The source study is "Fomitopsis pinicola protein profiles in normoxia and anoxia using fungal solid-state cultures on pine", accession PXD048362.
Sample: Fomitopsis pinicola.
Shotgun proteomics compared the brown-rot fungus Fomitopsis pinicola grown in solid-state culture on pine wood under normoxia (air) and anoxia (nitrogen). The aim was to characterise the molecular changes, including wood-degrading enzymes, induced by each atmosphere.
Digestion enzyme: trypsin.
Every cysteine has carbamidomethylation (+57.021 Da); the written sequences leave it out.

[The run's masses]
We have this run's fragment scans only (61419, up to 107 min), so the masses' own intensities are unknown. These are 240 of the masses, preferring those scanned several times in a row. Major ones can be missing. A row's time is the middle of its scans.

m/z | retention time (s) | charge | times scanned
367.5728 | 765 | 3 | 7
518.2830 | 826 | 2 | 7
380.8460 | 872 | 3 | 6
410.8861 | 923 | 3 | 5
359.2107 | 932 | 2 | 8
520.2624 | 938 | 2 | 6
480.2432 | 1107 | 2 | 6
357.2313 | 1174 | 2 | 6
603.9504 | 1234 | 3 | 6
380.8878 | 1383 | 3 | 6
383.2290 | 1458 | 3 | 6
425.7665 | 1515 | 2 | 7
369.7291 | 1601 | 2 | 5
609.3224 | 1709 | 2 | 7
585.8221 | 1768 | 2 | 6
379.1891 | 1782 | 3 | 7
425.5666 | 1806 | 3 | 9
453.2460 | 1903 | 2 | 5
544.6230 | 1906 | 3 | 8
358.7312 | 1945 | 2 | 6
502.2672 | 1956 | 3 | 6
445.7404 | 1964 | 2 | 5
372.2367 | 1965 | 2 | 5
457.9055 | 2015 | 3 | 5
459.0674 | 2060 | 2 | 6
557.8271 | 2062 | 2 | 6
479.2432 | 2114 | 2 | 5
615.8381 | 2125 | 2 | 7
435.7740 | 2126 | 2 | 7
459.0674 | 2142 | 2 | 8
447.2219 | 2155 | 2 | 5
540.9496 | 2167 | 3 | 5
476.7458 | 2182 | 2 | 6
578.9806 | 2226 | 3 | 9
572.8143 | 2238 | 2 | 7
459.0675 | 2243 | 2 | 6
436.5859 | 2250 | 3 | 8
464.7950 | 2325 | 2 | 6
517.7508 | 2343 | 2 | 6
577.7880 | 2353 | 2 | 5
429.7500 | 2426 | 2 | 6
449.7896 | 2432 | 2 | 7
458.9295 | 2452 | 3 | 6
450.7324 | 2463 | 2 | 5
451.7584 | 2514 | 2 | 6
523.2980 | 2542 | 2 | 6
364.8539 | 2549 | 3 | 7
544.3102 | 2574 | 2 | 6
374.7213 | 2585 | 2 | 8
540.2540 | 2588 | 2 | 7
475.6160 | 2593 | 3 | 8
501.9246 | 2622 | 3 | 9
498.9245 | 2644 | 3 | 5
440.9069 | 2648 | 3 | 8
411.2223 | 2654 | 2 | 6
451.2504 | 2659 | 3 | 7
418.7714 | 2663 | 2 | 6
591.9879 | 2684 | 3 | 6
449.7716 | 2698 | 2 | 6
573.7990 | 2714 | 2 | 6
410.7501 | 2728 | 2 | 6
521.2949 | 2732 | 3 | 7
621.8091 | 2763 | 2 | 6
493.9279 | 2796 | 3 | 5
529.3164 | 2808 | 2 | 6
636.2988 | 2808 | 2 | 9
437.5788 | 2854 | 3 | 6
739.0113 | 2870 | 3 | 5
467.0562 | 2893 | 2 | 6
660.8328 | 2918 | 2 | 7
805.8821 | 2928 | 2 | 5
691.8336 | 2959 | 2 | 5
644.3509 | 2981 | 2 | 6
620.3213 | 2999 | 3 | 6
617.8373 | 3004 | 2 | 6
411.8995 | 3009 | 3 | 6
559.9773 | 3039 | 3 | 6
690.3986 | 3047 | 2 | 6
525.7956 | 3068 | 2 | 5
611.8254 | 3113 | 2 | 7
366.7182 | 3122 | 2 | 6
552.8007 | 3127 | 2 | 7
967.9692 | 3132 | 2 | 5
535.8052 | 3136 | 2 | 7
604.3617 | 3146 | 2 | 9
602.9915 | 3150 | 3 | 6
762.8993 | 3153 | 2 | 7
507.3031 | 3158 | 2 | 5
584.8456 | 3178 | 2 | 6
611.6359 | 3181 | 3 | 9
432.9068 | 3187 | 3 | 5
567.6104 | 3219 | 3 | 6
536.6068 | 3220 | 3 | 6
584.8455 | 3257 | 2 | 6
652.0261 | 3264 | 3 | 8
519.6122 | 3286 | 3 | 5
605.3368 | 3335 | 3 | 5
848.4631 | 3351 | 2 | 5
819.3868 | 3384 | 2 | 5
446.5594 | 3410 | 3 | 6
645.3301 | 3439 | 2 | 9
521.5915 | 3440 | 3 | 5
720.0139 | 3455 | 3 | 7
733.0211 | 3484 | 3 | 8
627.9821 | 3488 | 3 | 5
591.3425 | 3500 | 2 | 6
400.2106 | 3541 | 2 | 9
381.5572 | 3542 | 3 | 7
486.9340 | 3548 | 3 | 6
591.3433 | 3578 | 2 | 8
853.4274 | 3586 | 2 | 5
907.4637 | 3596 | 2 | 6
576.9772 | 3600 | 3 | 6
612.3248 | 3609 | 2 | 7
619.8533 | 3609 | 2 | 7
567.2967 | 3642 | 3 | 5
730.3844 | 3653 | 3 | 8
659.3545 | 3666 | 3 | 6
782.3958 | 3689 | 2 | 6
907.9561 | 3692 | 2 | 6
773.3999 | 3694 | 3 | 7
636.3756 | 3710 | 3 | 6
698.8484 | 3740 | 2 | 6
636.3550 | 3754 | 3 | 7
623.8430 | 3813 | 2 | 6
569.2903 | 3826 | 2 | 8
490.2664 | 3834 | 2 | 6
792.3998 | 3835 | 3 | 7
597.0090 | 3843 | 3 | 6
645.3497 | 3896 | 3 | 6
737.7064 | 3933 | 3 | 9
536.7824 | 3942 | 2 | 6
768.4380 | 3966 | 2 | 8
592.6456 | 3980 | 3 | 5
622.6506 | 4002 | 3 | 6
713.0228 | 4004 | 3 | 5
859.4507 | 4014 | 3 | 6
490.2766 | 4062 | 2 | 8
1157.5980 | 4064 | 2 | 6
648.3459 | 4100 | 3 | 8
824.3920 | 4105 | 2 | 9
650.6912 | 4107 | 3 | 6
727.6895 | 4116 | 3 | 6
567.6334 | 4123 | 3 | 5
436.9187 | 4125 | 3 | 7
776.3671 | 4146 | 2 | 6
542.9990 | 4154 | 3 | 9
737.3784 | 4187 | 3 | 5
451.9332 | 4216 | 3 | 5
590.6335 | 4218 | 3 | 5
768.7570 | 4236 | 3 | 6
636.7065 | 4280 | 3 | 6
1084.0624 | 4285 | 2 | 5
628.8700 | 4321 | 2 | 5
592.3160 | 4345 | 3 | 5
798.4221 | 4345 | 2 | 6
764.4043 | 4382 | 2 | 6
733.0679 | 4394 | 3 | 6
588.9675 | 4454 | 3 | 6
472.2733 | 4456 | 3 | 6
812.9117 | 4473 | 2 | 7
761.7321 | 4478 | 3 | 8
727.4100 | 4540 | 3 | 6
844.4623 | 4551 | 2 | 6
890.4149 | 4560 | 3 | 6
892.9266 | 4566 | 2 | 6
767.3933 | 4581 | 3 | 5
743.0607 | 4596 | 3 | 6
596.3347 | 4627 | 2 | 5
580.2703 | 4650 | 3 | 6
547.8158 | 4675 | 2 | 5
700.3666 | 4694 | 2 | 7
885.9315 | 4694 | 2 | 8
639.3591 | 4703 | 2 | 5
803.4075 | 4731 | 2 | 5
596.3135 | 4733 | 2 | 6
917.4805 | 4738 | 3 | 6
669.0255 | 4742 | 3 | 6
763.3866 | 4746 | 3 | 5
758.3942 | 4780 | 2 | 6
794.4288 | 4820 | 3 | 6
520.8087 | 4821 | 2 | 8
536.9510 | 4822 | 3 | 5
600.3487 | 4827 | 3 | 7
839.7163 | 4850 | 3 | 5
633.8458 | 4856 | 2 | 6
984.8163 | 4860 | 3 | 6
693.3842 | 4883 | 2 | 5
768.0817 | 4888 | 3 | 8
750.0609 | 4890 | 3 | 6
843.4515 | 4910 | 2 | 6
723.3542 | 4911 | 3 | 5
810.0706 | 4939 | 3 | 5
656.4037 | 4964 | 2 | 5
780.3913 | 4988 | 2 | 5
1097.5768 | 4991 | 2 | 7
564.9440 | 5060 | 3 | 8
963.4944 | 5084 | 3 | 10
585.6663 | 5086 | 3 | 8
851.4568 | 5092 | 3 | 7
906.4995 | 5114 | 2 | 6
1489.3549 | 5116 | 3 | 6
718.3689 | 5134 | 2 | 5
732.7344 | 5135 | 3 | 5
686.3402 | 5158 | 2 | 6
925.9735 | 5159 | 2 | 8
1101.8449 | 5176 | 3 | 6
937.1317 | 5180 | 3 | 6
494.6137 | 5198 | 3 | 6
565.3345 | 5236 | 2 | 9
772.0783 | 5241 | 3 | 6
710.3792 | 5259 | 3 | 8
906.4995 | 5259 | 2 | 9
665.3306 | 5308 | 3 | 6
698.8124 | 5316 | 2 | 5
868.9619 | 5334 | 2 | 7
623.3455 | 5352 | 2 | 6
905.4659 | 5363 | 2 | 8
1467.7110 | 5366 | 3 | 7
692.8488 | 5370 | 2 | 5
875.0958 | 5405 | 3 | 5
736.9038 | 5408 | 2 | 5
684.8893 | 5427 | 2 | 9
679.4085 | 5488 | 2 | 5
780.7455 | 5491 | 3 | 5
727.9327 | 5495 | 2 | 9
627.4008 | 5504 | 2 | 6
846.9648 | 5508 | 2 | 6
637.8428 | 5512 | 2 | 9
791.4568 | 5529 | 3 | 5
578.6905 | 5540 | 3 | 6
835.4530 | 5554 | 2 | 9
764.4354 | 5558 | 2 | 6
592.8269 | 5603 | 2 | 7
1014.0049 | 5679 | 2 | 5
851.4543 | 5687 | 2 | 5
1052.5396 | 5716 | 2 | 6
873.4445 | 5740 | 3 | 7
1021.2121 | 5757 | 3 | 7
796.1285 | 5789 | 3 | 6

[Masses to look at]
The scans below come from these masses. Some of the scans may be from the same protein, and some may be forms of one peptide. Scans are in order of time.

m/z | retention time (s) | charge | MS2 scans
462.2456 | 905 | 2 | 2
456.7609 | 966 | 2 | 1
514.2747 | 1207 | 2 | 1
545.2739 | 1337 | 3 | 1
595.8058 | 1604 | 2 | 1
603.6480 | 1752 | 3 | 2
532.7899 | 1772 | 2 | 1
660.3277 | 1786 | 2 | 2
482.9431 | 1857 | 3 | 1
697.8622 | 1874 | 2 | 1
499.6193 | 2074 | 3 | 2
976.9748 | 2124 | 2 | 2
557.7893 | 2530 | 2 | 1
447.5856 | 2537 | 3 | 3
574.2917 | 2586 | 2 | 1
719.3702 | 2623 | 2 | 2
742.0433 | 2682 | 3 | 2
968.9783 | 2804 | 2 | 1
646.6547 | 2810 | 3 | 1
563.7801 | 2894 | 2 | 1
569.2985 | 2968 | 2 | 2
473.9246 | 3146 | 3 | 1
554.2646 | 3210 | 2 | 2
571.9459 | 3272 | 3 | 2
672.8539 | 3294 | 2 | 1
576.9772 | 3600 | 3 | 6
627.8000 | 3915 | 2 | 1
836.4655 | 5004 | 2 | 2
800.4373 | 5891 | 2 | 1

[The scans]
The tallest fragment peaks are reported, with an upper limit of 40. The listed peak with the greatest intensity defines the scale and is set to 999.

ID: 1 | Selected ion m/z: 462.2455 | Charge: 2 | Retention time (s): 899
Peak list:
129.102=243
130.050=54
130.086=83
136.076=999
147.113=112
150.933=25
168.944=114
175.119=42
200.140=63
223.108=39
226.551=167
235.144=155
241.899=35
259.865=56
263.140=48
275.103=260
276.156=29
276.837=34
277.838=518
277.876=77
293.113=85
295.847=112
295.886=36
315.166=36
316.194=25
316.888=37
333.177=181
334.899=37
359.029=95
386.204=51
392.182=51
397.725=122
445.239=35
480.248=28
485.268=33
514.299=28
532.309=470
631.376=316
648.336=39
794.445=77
Assigned peaks:
y1-H2O: 129.10
b1: 130.05
y1-NH3: 130.09
imm Y: 136.08
y1: 147.11
int(AK): 200.14
int(YV-CO): 235.14
int(YV): 263.14
b2-H2O: 275.10
y2: 276.16
b2: 293.11
y3-H2O: 315.17
y6(2+): 316.19
y3: 333.18
int(AKGE): 386.20
b3: 392.18
y7(2+): 397.73
y5-H2O: 514.30
y5: 532.31
y6: 631.38
b6: 648.34
y7: 794.45
Peptide: [Acetyl]-SYVAKGEK
P(correct): 0.99
Protein: 40S ribosomal protein S20 (DAEQUDRAFT_703080, A0A165TI18, Daedalea quercina)

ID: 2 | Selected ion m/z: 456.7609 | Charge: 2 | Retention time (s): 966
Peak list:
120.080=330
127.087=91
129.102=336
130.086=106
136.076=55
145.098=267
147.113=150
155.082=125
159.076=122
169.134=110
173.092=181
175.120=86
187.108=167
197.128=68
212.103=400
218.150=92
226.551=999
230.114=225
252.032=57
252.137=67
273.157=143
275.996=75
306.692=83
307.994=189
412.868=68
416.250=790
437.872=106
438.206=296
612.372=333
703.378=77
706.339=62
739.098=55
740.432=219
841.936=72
Assigned peaks:
y1-H2O: 129.10
y1-NH3: 130.09
a2: 145.10
y1: 147.11
b2-H2O: 155.08
int(TG): 159.08
int(PV-CO): 169.13
b2: 173.09
int(PV): 197.13
b3-H2O: 212.10
y2: 218.15
b3: 230.11
y6(2+): 306.69
y4: 416.25
y6: 612.37
y8: 740.43
Peptide: ATGAPVPTAK
P(correct): 0.99
Protein: 40S ribosomal protein S20 (DAEQUDRAFT_703080, A0A165TI18, Daedalea quercina)

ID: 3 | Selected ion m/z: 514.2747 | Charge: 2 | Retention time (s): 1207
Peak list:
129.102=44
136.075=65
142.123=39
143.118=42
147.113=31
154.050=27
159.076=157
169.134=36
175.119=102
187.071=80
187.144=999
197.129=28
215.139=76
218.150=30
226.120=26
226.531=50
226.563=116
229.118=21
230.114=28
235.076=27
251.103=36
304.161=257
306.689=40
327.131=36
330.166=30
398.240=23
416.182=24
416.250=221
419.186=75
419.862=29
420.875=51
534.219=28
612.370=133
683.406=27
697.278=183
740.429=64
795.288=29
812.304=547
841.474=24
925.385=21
Against scan 2, this peptide measures about 115.03 Da heavier. The peaks in common include scan 2's y1, y2, y4, y6, y6(2+) and y8.
Assigned peaks:
y1-H2O: 129.10
y1: 147.11
a2: 159.08
b2: 187.07
y2: 218.15
int(GAP): 226.12
int(ATG): 230.11
y6(2+): 306.69
b4-H2O: 327.13
y4-H2O: 398.24
b5: 416.18
y4: 416.25
y6: 612.37
y7: 683.41
y8: 740.43
y9: 841.47
Peptide: DATGAPVPTAK
P(correct): 0.99
Protein: 40S ribosomal protein S20 (DAEQUDRAFT_703080, A0A165TI18, Daedalea quercina)

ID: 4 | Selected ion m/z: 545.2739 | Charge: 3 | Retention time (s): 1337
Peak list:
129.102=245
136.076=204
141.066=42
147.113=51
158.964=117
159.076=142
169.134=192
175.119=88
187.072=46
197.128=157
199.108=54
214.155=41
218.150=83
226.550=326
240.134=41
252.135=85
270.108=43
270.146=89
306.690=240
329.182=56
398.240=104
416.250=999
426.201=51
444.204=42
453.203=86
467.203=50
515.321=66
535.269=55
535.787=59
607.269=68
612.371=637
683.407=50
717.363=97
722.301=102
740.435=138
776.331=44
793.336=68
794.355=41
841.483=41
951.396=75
Against scan 3, this peptide measures about 606.27 Da heavier. The peaks in common include that scan's y1, y2, y4, y6, y6(2+), y7, y8 and y9. Shifted by that mass: scan 3's b2 to 793.34 (b7 here).
Assigned peaks:
y1-H2O: 129.10
imm Y: 136.08
y1: 147.11
a2: 159.08
int(PV-CO): 169.13
b2: 187.07
int(PV): 197.13
int(PT): 199.11
y2: 218.15
int(PTA-H2O): 252.14
int(PTA): 270.15
y6(2+): 306.69
y4-H2O: 398.24
y4: 416.25
b4-H2O: 426.20
b4: 444.20
b9-H2O(2+): 467.20
y5: 515.32
b5: 607.27
y6: 612.37
y7: 683.41
b6: 722.30
y8: 740.44
b7: 793.34
y9: 841.48
b9: 951.40
Peptide: GEKEYDATGAPVPTAK
P(correct): 0.99
Protein: 40S ribosomal protein S20 (DAEQUDRAFT_703080, A0A165TI18, Daedalea quercina)

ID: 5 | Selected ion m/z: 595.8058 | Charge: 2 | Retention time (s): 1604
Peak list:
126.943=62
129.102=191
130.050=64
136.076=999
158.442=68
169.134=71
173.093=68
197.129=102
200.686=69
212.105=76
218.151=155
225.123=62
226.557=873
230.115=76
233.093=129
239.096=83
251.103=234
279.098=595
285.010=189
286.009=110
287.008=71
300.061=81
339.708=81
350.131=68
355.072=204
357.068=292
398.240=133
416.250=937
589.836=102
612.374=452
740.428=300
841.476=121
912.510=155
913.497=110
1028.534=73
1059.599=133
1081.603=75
Against scan 3, the neutral mass is about 163.06 Da heavier. Shared peaks include scan 3's y2, y4, y6, y8 and y9. Moved by the same mass: scan 3's b2 to 350.13 (b3 here).
Assigned peaks:
y1-H2O: 129.10
imm Y: 136.08
int(PV-CO): 169.13
int(AT): 173.09
int(PV): 197.13
int(ATG-H2O): 212.11
y2: 218.15
int(ATG): 230.12
a2: 251.10
b2: 279.10
b3: 350.13
y4-H2O: 398.24
y4: 416.25
y6: 612.37
y8: 740.43
y9: 841.48
y10: 912.51
Peptide: YDATGAPVPTAK
P(correct): 0.99
Protein: 40S ribosomal protein S20 (DAEQUDRAFT_703080, A0A165TI18, Daedalea quercina)

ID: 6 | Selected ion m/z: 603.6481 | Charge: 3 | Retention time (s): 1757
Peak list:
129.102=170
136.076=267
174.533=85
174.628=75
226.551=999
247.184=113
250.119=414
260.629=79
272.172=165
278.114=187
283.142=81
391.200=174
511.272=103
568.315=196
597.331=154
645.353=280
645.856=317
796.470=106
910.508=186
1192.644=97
Assigned peaks:
imm Y: 136.08
a2: 250.12
y2: 272.17
b2: 278.11
int(GPQ): 283.14
b3: 391.20
y10-NH3(2+): 511.27
y11(2+): 568.32
y13(2+): 645.35
y13(2+)+i: 645.86
y7: 796.47
y9: 910.51
y12: 1192.64
Peptide: NYIEPGPQGGPVEAKPR
P(correct): 0.99
Protein: GOLD domain-containing protein (FOMPIDRAFT_1160641, S8EFY7, Fomitopsis schrenkii)

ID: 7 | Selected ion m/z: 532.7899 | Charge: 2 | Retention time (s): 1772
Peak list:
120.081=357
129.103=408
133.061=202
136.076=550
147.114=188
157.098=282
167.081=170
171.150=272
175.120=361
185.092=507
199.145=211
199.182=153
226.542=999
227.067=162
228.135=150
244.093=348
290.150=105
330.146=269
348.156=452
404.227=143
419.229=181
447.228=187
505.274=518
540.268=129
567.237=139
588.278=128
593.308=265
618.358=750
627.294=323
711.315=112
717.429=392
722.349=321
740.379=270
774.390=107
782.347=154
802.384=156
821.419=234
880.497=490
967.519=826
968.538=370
Assigned peaks:
imm Y: 136.08
a2: 157.10
b2-H2O: 167.08
y1: 175.12
b2: 185.09
b3-H2O: 330.15
b3: 348.16
y5: 505.27
y7: 717.43
y8: 880.50
y9: 967.52
Peptide: PSYLVVGSSR
P(correct): 0.75
Alternative assignments: PSYVLVGSSR [0.25]
Protein: NAD(P)-binding protein (DAEQUDRAFT_675985, A0A165MMW9, Daedalea quercina), if the peptide is right

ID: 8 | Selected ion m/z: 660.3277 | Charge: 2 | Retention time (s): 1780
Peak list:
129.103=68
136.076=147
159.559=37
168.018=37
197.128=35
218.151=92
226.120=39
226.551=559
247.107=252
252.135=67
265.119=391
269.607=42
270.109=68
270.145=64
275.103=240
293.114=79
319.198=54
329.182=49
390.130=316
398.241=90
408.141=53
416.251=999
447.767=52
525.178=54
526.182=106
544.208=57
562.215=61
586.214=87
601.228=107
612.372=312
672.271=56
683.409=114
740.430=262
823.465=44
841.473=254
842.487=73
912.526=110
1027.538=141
Relative to scan 5, this peptide measures about 129.04 Da heavier. Recurring here: scan 5's y2, y4, y6, y8, y9 and y10. Moved by the same mass: that scan's b2 to 408.14 (b3 here).
Assigned peaks:
y1-H2O: 129.10
imm Y: 136.08
int(PV): 197.13
y2: 218.15
int(GAP): 226.12
int(PTA-H2O): 252.14
a2: 265.12
int(PTA): 270.15
b2-H2O: 275.10
b2: 293.11
y3: 319.20
b3-H2O: 390.13
y4-H2O: 398.24
b3: 408.14
y4: 416.25
b5-H2O: 562.22
y6: 612.37
y7: 683.41
y8: 740.43
y9-H2O: 823.47
y9: 841.47
y10: 912.53
y11: 1027.54
Peptide: EYDATGAPVPTAK
P(correct): 0.99
Protein: 40S ribosomal protein S20 (DAEQUDRAFT_703080, A0A165TI18, Daedalea quercina)

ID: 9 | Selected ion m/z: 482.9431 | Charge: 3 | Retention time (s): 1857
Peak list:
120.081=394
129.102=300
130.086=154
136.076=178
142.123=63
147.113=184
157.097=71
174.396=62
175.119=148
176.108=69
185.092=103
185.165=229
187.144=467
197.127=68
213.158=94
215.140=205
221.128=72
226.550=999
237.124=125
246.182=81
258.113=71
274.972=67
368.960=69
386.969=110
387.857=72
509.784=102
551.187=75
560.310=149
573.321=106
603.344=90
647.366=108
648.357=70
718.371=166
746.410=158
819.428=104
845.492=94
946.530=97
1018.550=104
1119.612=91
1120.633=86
Assigned peaks:
y1-H2O: 129.10
y1-NH3: 130.09
y1: 147.11
a2: 187.14
b2-H2O: 197.13
b2: 215.14
y9(2+): 509.78
y10(2+): 560.31
b6: 603.34
y9: 1018.55
y10: 1119.61
Peptide: ITLTSSNVKNLEK
P(correct): 0.90
Protein: 40S ribosomal protein S20 (DAEQUDRAFT_703080, A0A165TI18, Daedalea quercina)

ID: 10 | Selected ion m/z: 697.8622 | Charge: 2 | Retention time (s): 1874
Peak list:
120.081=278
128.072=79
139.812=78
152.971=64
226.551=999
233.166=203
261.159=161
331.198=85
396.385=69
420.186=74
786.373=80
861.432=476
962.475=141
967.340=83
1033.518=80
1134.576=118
Assigned peaks:
imm F: 120.08
a2: 233.17
b2: 261.16
y3: 331.20
y9: 861.43
y10: 962.48
y11: 1033.52
y12: 1134.58
Peptide: FLTATPTSASSPSK
P(correct): 0.90
Protein: Nucleoporin protein Ndc1-Nup (FOMPIDRAFT_1153315, S8F5Z5, Fomitopsis schrenkii)

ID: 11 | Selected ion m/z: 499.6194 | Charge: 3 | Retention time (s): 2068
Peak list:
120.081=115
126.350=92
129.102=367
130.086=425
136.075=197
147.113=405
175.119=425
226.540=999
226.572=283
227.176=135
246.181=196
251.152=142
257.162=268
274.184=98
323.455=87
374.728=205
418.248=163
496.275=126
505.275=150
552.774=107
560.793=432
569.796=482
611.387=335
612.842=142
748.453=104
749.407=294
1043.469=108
Assigned peaks:
y1-H2O: 129.10
y1-NH3: 130.09
y1: 147.11
int(LI): 227.18
y2: 246.18
int(LH): 251.15
b6(2+): 374.73
b7(2+): 418.25
b9-H2O(2+): 496.28
b9(2+): 505.28
b10-H2O(2+): 560.79
b10(2+): 569.80
b5: 611.39
b6: 748.45
y7: 749.41
Peptide: RLIDLHSSSEIVK
P(correct): 0.99
Protein: 40S ribosomal protein S20 (DAEQUDRAFT_703080, A0A165TI18, Daedalea quercina)

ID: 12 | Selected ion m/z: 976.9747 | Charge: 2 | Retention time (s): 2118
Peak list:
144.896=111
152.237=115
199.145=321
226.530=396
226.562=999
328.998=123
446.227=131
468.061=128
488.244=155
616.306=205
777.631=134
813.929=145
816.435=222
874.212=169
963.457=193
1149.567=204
Assigned peaks:
b2: 199.15
y4: 488.24
y5: 616.31
y7: 816.44
y8: 963.46
y10: 1149.57
Peptide: VVVTSSCASVM[Oxidation]TVQSEPR
P(correct): 0.90
Protein: NAD-binding protein (FOMPIDRAFT_162620, S8F2T9, Fomitopsis schrenkii)

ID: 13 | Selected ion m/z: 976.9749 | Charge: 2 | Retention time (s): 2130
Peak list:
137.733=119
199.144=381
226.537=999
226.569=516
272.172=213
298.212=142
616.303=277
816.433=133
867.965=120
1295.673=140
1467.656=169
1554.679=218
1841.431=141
Assigned peaks:
b2: 199.14
y2: 272.17
b3: 298.21
y5: 616.30
y13: 1467.66
y14: 1554.68
Peptide: VVVTSSCASVM[Oxidation]TVQSEPR
P(correct): 0.90
Protein: NAD-binding protein (FOMPIDRAFT_162620, S8F2T9, Fomitopsis schrenkii)

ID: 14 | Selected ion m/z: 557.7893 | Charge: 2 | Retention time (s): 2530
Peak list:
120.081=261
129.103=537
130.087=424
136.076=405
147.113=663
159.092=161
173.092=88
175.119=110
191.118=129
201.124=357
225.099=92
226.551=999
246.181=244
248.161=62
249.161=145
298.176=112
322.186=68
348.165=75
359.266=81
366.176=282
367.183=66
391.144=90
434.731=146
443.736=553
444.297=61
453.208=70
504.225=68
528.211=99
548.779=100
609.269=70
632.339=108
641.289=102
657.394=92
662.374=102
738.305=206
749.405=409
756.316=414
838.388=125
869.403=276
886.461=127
Compared with scan 11, this peptide measures about 382.27 Da lighter. Recurring here: that scan's y1, y2 and y7. Shifted by that mass: scan 11's b6 to 366.18 (b3 here).
Assigned peaks:
y1-H2O: 129.10
y1-NH3: 130.09
y1: 147.11
a2: 201.12
int(HS): 225.10
y2: 246.18
b3-H2O: 348.17
y3: 359.27
b3: 366.18
int(SSSE): 391.14
y8-H2O(2+): 434.73
y8(2+): 443.74
b4: 453.21
parent-H2O(2+): 548.78
b6-H2O: 609.27
y6: 662.37
b7-H2O: 738.31
y7: 749.41
b7: 756.32
b8: 869.40
y8: 886.46
Peptide: DLHSSSEIVK
P(correct): 0.99
Protein: 40S ribosomal protein S20 (DAEQUDRAFT_703080, A0A165TI18, Daedalea quercina)

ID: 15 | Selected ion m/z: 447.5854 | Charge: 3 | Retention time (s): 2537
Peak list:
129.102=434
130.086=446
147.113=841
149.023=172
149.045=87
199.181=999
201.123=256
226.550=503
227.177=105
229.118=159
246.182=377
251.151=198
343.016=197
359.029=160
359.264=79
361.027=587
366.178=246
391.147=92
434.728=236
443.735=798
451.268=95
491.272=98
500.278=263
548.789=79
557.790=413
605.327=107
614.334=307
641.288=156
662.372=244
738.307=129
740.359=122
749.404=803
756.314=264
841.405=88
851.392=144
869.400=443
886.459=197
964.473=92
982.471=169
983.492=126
Relative to scan 11, the neutral mass is about 156.10 Da lighter. Recurring here: scan 11's y1, y2 and y7.
Assigned peaks:
y1-H2O: 129.10
y1-NH3: 130.09
y1: 147.11
a2: 199.18
int(ID-CO): 201.12
b2: 227.18
int(ID): 229.12
y2: 246.18
int(LH): 251.15
y3: 359.26
int(DLH): 366.18
int(SSSE): 391.15
y8-H2O(2+): 434.73
y8(2+): 443.74
y9-H2O(2+): 491.27
y9(2+): 500.28
y10-H2O(2+): 548.79
y10(2+): 557.79
y11-H2O(2+): 605.33
y11(2+): 614.33
y6: 662.37
y7: 749.40
y8: 886.46
b9-H2O: 964.47
b9: 982.47
Peptide: LIDLHSSSEIVK
P(correct): 0.99
Protein: 40S ribosomal protein S20 (DAEQUDRAFT_703080, A0A165TI18, Daedalea quercina)

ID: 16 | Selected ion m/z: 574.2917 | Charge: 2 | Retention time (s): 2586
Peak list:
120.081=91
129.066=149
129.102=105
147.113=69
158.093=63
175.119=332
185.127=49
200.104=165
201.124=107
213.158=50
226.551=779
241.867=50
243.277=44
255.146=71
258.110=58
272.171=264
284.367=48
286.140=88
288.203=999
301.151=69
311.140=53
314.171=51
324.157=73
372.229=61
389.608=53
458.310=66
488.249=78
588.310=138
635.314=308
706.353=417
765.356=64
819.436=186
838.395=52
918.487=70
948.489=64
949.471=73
Assigned peaks:
imm F: 120.08
b2: 129.07
y1-NH3: 158.09
y1: 175.12
int(LA): 185.13
b3: 200.10
y2-NH3: 255.15
int(GAE): 258.11
y2: 272.17
b4-H2O: 311.14
int(AEL): 314.17
y4: 488.25
y5: 635.31
y6: 706.35
y7: 819.44
y8: 948.49
Peptide: AGAELAFSEPR
P(correct): 0.99
Protein: NAD(+) diphosphatase (FOMPIDRAFT_1045958, S8G361, Fomitopsis schrenkii)

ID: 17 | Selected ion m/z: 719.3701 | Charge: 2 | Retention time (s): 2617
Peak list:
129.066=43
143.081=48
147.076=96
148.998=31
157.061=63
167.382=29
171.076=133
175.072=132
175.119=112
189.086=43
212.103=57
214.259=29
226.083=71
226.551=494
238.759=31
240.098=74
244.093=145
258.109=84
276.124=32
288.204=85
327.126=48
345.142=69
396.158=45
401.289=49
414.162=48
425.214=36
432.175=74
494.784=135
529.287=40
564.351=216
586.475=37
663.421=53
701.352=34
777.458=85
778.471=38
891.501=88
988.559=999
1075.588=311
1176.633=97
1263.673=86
Assigned peaks: none made
Peptide: unknown

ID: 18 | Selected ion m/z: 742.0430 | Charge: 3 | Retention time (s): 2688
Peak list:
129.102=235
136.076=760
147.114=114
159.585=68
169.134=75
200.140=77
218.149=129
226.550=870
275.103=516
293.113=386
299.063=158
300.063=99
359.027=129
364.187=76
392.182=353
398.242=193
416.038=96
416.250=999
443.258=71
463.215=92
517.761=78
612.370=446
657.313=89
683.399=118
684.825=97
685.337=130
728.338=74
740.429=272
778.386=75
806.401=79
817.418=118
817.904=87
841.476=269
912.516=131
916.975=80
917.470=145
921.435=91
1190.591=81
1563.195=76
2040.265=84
Compared with scan 1, the neutral mass is about 1300.63 Da heavier. The peaks in common include scan 1's b2, b3 and y1.
Assigned peaks:
y1-H2O: 129.10
imm Y: 136.08
y1: 147.11
y2-H2O: 200.14
y2: 218.15
b2-H2O: 275.10
b2: 293.11
a3: 364.19
b3: 392.18
y4-H2O: 398.24
y4: 416.25
int(KGEK): 443.26
b4: 463.22
b9(2+): 517.76
y6: 612.37
y8: 740.43
y9: 841.48
y10: 912.52
y18(2+): 916.98
y18(2+)+i: 917.47
y12: 1190.59
Peptide: [Acetyl]-SYVAKGEKEYDATGAPVPTAK
P(correct): 0.99
Protein: 40S ribosomal protein S20 (DAEQUDRAFT_703080, A0A165TI18, Daedalea quercina)

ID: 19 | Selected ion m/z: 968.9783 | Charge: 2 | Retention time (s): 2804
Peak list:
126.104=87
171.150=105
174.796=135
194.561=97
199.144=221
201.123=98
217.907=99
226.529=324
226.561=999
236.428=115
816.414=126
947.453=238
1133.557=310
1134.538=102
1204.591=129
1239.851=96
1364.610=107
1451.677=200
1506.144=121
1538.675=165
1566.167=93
Compared with scan 12, the neutral mass is about 15.99 Da lighter. The peaks in common include scan 12's b2. Shifted by that mass: scan 12's y8 to 947.45, y10 to 1133.56.
Assigned peaks:
a2: 171.15
b2: 199.14
int(VT): 201.12
y7: 816.41
y8: 947.45
y10: 1133.56
y11: 1204.59
y12: 1364.61
y13: 1451.68
y14: 1538.68
Peptide: VVVTSSCASVMTVQSEPR
P(correct): 0.90
Protein: NAD-binding protein (FOMPIDRAFT_162620, S8F2T9, Fomitopsis schrenkii)

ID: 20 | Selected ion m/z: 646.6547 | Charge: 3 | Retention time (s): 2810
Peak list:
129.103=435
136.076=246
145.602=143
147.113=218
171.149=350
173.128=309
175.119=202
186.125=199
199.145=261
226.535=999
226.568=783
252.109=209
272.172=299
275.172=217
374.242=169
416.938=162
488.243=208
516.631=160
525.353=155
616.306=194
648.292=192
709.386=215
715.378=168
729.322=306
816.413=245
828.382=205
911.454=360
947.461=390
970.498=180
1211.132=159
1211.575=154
Assigned peaks:
a2: 171.15
y1: 175.12
b2: 199.15
y2: 272.17
y4: 488.24
y5: 616.31
y6: 715.38
y7: 816.41
y8: 947.46
Peptide: VVVTSSCASVMTVQSEPR isolated at M+1
P(correct): 0.90
Protein: NAD-binding protein (FOMPIDRAFT_162620, S8F2T9, Fomitopsis schrenkii)

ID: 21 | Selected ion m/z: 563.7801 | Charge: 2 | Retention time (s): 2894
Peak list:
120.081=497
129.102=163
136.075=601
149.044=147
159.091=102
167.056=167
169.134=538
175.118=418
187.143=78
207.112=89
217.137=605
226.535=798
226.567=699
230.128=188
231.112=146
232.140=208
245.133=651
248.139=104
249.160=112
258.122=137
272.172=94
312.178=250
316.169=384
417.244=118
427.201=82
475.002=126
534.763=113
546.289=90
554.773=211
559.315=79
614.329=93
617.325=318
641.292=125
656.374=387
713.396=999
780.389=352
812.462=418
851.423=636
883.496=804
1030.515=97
Assigned peaks:
imm F: 120.08
imm Y: 136.08
y1: 175.12
a2: 248.14
b2-H2O: 258.12
y3: 417.24
y4: 546.29
parent-H2O(2+): 554.77
y5: 617.33
y6: 780.39
y7: 851.42
Peptide: QFAYAELER
P(correct): 0.99
Protein: Nucleoporin protein Ndc1-Nup (FOMPIDRAFT_1153315, S8F5Z5, Fomitopsis schrenkii)
Further peaks fit a co-eluting peptide: LMAVGPVVEGR, charge 2, m/z 564.32; its peaks: y2 232.14, b2 245.13, b3 316.17, y5 559.32, y6 656.37, y7 713.40, y8 812.46, y9 883.50

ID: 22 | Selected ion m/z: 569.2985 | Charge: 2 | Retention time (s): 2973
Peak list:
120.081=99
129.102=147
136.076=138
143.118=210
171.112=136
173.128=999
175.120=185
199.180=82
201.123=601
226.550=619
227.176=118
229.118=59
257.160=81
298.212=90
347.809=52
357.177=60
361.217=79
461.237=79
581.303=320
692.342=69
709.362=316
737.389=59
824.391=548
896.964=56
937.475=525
Assigned peaks:
imm Y: 136.08
a2: 173.13
y1: 175.12
int(LL-CO): 199.18
b2: 201.12
int(LL): 227.18
int(LD): 229.12
y2-NH3: 257.16
int(LDQ): 357.18
y3: 361.22
y5: 581.30
y6-NH3: 692.34
y6: 709.36
y7: 824.39
y8: 937.48
Peptide: SLLDQGYSVR
P(correct): 0.99
Protein: NAD-binding protein (FOMPIDRAFT_162620, S8F2T9, Fomitopsis schrenkii)

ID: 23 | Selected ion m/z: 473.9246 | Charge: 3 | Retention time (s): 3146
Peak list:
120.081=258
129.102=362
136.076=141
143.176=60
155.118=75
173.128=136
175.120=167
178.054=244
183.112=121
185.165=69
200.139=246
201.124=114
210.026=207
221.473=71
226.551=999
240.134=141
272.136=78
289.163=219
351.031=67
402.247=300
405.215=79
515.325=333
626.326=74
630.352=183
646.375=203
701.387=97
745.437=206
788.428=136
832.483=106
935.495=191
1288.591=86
Assigned peaks:
imm F: 120.08
y1: 175.12
a2: 200.14
y2-NH3: 272.14
y2: 289.16
y3: 402.25
int(EKF): 405.22
y4: 515.33
y5: 630.35
y6: 701.39
y7: 788.43
y8: 935.50
Peptide: NLEKFSADLINR
P(correct): 0.99
Protein: 40S ribosomal protein S20 (DAEQUDRAFT_703080, A0A165TI18, Daedalea quercina)

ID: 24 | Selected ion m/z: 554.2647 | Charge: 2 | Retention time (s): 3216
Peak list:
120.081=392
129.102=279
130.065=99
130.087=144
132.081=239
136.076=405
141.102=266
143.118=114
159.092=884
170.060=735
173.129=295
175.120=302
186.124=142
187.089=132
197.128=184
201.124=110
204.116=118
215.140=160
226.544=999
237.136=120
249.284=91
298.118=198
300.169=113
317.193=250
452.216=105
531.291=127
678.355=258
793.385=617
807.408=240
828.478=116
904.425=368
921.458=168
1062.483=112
Assigned peaks:
imm F: 120.08
imm W: 159.09
y1: 175.12
b2-NH3: 298.12
y3-NH3: 300.17
y3: 317.19
y8-H2O(2+): 452.22
y5: 531.29
y6: 678.36
y7: 793.39
y8-NH3: 904.43
y8: 921.46
Peptide: WQDFVDAAR
P(correct): 0.99
Protein: NAD-binding protein (FOMPIDRAFT_162620, S8F2T9, Fomitopsis schrenkii)

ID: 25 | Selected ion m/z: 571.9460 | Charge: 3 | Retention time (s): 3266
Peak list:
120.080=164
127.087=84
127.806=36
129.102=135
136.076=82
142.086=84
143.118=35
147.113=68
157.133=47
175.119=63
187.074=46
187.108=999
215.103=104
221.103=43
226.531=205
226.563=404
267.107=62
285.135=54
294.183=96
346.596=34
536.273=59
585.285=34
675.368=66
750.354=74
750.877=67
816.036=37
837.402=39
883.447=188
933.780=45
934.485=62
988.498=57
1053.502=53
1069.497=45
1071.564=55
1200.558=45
Assigned peaks:
imm F: 120.08
y1-H2O: 129.10
y1: 147.11
int(DA): 187.07
a2: 187.11
b2: 215.10
int(EH): 267.11
int(FH): 285.14
y2: 294.18
y9(2+): 536.27
y5: 675.37
y13(2+): 750.35
y8: 934.49
y10: 1200.56
Peptide: DVDAIEHTASPFHFK
P(correct): 0.99
Protein: NAD-binding protein (FOMPIDRAFT_162620, S8F2T9, Fomitopsis schrenkii)

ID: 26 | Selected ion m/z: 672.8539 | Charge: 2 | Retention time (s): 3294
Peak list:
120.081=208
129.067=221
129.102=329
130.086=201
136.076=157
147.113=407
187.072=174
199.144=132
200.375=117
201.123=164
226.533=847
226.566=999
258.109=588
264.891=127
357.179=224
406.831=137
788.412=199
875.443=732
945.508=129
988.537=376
Assigned peaks:
b2: 129.07
y1-H2O: 129.10
y1-NH3: 130.09
y1: 147.11
int(GE): 187.07
int(LS): 201.12
b3: 258.11
b4: 357.18
y7: 788.41
y8: 875.44
y9: 988.54
Peptide: AGEVLSEVNDAIK
P(correct): 0.99
Protein: Nucleoporin protein Ndc1-Nup (FOMPIDRAFT_1153315, S8F5Z5, Fomitopsis schrenkii)

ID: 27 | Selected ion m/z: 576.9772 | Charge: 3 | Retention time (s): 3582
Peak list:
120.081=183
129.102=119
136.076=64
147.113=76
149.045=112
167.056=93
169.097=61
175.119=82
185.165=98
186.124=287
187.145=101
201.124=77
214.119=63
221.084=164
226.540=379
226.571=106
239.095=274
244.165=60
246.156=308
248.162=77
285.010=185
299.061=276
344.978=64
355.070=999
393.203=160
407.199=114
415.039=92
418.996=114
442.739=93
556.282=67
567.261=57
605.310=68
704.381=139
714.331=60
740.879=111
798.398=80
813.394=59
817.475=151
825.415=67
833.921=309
Assigned peaks:
imm F: 120.08
y1-H2O: 129.10
y1: 147.11
y2: 248.16
b7(2+): 407.20
b5-H2O: 567.26
y5: 605.31
y6: 704.38
b6: 714.33
b7: 813.39
y7: 817.48
Peptide: HGDKFEVVIVEDITK
P(correct): 0.99
Protein: NAD-binding protein (FOMPIDRAFT_162620, S8F2T9, Fomitopsis schrenkii)

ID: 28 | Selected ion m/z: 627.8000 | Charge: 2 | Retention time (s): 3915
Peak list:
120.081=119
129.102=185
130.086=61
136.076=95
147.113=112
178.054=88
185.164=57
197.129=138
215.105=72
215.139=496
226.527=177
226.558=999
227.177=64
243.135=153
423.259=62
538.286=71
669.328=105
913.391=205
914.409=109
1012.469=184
Assigned peaks:
y1-H2O: 129.10
y1-NH3: 130.09
imm Y: 136.08
y1: 147.11
int(VD): 215.11
a2: 215.14
b2: 243.14
y3: 423.26
y4: 538.29
y5: 669.33
y7: 913.39
y8: 1012.47
Peptide: EIVDEMDYLK
P(correct): 0.99
Protein: GOLD domain-containing protein (FOMPIDRAFT_1160641, S8EFY7, Fomitopsis schrenkii)

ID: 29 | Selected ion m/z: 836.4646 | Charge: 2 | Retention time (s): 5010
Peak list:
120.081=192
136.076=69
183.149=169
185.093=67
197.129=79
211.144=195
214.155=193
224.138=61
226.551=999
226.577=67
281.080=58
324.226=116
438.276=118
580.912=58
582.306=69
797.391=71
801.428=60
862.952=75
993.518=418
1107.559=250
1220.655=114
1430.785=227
Assigned peaks:
imm F: 120.08
imm Y: 136.08
int(LP-CO): 183.15
int(PV): 197.13
int(LP): 211.14
a2: 214.16
b2-H2O: 224.14
int(PLLN): 438.28
y4: 582.31
y6: 797.39
y8: 993.52
y9: 1107.56
y10: 1220.66
y12: 1430.79
Peptide: QLPLLNPVSQPYFR
P(correct): 0.90
Protein: GST N-terminal domain-containing protein (FOMPIDRAFT_1135907, S8DIZ0, Fomitopsis schrenkii)

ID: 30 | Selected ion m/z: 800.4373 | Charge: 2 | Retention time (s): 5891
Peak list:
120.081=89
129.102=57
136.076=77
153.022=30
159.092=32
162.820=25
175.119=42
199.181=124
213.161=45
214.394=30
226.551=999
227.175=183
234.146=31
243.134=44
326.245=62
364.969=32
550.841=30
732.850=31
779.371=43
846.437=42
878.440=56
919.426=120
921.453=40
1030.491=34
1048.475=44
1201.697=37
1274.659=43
Assigned peaks:
imm F: 120.08
y1-H2O: 129.10
imm Y: 136.08
a2: 199.18
b2: 227.18
y2: 234.15
b3: 326.25
y7: 919.43
y8: 1048.48
Peptide: LLVLLEPYFDYSK
P(correct): 0.90
Protein: GST N-terminal domain-containing protein (FOMPIDRAFT_1135907, S8DIZ0, Fomitopsis schrenkii)

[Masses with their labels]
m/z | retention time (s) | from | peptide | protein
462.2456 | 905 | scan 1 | [Acetyl]-SYVAKGEK | 40S ribosomal protein S20 (A0A165TI18)
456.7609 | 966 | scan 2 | ATGAPVPTAK | 40S ribosomal protein S20 (A0A165TI18)
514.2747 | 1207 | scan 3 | DATGAPVPTAK | 40S ribosomal protein S20 (A0A165TI18)
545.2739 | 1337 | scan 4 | GEKEYDATGAPVPTAK | 40S ribosomal protein S20 (A0A165TI18)
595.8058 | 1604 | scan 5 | YDATGAPVPTAK | 40S ribosomal protein S20 (A0A165TI18)
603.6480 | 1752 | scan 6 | NYIEPGPQGGPVEAKPR | GOLD domain-containing protein (S8EFY7)
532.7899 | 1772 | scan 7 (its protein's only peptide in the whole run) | PSYLVVGSSR (uncertain) | NAD(P)-binding protein (A0A165MMW9), if the peptide is right (rests on one peptide)
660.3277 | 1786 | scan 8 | EYDATGAPVPTAK | 40S ribosomal protein S20 (A0A165TI18)
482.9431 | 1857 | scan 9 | ITLTSSNVKNLEK | 40S ribosomal protein S20 (A0A165TI18)
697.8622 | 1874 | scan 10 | FLTATPTSASSPSK | Nucleoporin protein Ndc1-Nup (S8F5Z5)
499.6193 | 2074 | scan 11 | RLIDLHSSSEIVK | 40S ribosomal protein S20 (A0A165TI18)
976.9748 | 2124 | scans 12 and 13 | VVVTSSCASVM[Oxidation]TVQSEPR | NAD-binding protein (S8F2T9)
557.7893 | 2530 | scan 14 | DLHSSSEIVK | 40S ribosomal protein S20 (A0A165TI18)
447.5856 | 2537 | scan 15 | LIDLHSSSEIVK | 40S ribosomal protein S20 (A0A165TI18)
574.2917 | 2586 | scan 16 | AGAELAFSEPR | NAD(+) diphosphatase (S8G361)
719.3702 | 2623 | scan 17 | no label | -
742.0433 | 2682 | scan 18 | [Acetyl]-SYVAKGEKEYDATGAPVPTAK | 40S ribosomal protein S20 (A0A165TI18)
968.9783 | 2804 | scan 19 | VVVTSSCASVMTVQSEPR | NAD-binding protein (S8F2T9)
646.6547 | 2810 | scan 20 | VVVTSSCASVMTVQSEPR isolated at M+1 | NAD-binding protein (S8F2T9)
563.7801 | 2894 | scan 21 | QFAYAELER | Nucleoporin protein Ndc1-Nup (S8F5Z5)
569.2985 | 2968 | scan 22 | SLLDQGYSVR | NAD-binding protein (S8F2T9)
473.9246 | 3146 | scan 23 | NLEKFSADLINR | 40S ribosomal protein S20 (A0A165TI18)
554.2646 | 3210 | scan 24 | WQDFVDAAR | NAD-binding protein (S8F2T9)
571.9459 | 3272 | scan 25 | DVDAIEHTASPFHFK | NAD-binding protein (S8F2T9)
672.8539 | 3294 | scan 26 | AGEVLSEVNDAIK | Nucleoporin protein Ndc1-Nup (S8F5Z5)
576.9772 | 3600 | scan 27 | HGDKFEVVIVEDITK | NAD-binding protein (S8F2T9)
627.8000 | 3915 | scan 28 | EIVDEMDYLK | GOLD domain-containing protein (S8EFY7)
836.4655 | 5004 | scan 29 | QLPLLNPVSQPYFR | GST N-terminal domain-containing protein (S8DIZ0)
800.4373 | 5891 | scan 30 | LLVLLEPYFDYSK | GST N-terminal domain-containing protein (S8DIZ0)

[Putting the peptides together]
- Scans 1, 2, 3, 4, 5, 8, 9, 11, 14, 15, 18 and 23: 12 peptides of 40S ribosomal protein S20 (DAEQUDRAFT_703080, A0A165TI18, Daedalea quercina). These scans cover residues 2-22, 28-48 and 93-105 of its 124 residues.
- Scans 6 and 28: 2 peptides of GOLD domain-containing protein (FOMPIDRAFT_1160641, S8EFY7, Fomitopsis schrenkii). These scans cover residues 114-130 and 172-181 of its 231 residues.
- Scans 10, 21 and 26: 3 peptides of Nucleoporin protein Ndc1-Nup (FOMPIDRAFT_1153315, S8F5Z5, Fomitopsis schrenkii). These scans cover residues 101-114, 343-351 and 629-641 of its 675 residues.
- Scans 12, 13, 19, 20, 22, 24, 25 and 27: 5 peptides of NAD-binding protein (FOMPIDRAFT_162620, S8F2T9, Fomitopsis schrenkii). These scans cover residues 25-34, 53-67, 77-91, 123-140 and 277-285 of its 342 residues.
- Scans 29 and 30: 2 peptides of GST N-terminal domain-containing protein (FOMPIDRAFT_1135907, S8DIZ0, Fomitopsis schrenkii). These scans cover residues 138-151 and 250-262 of its 262 residues.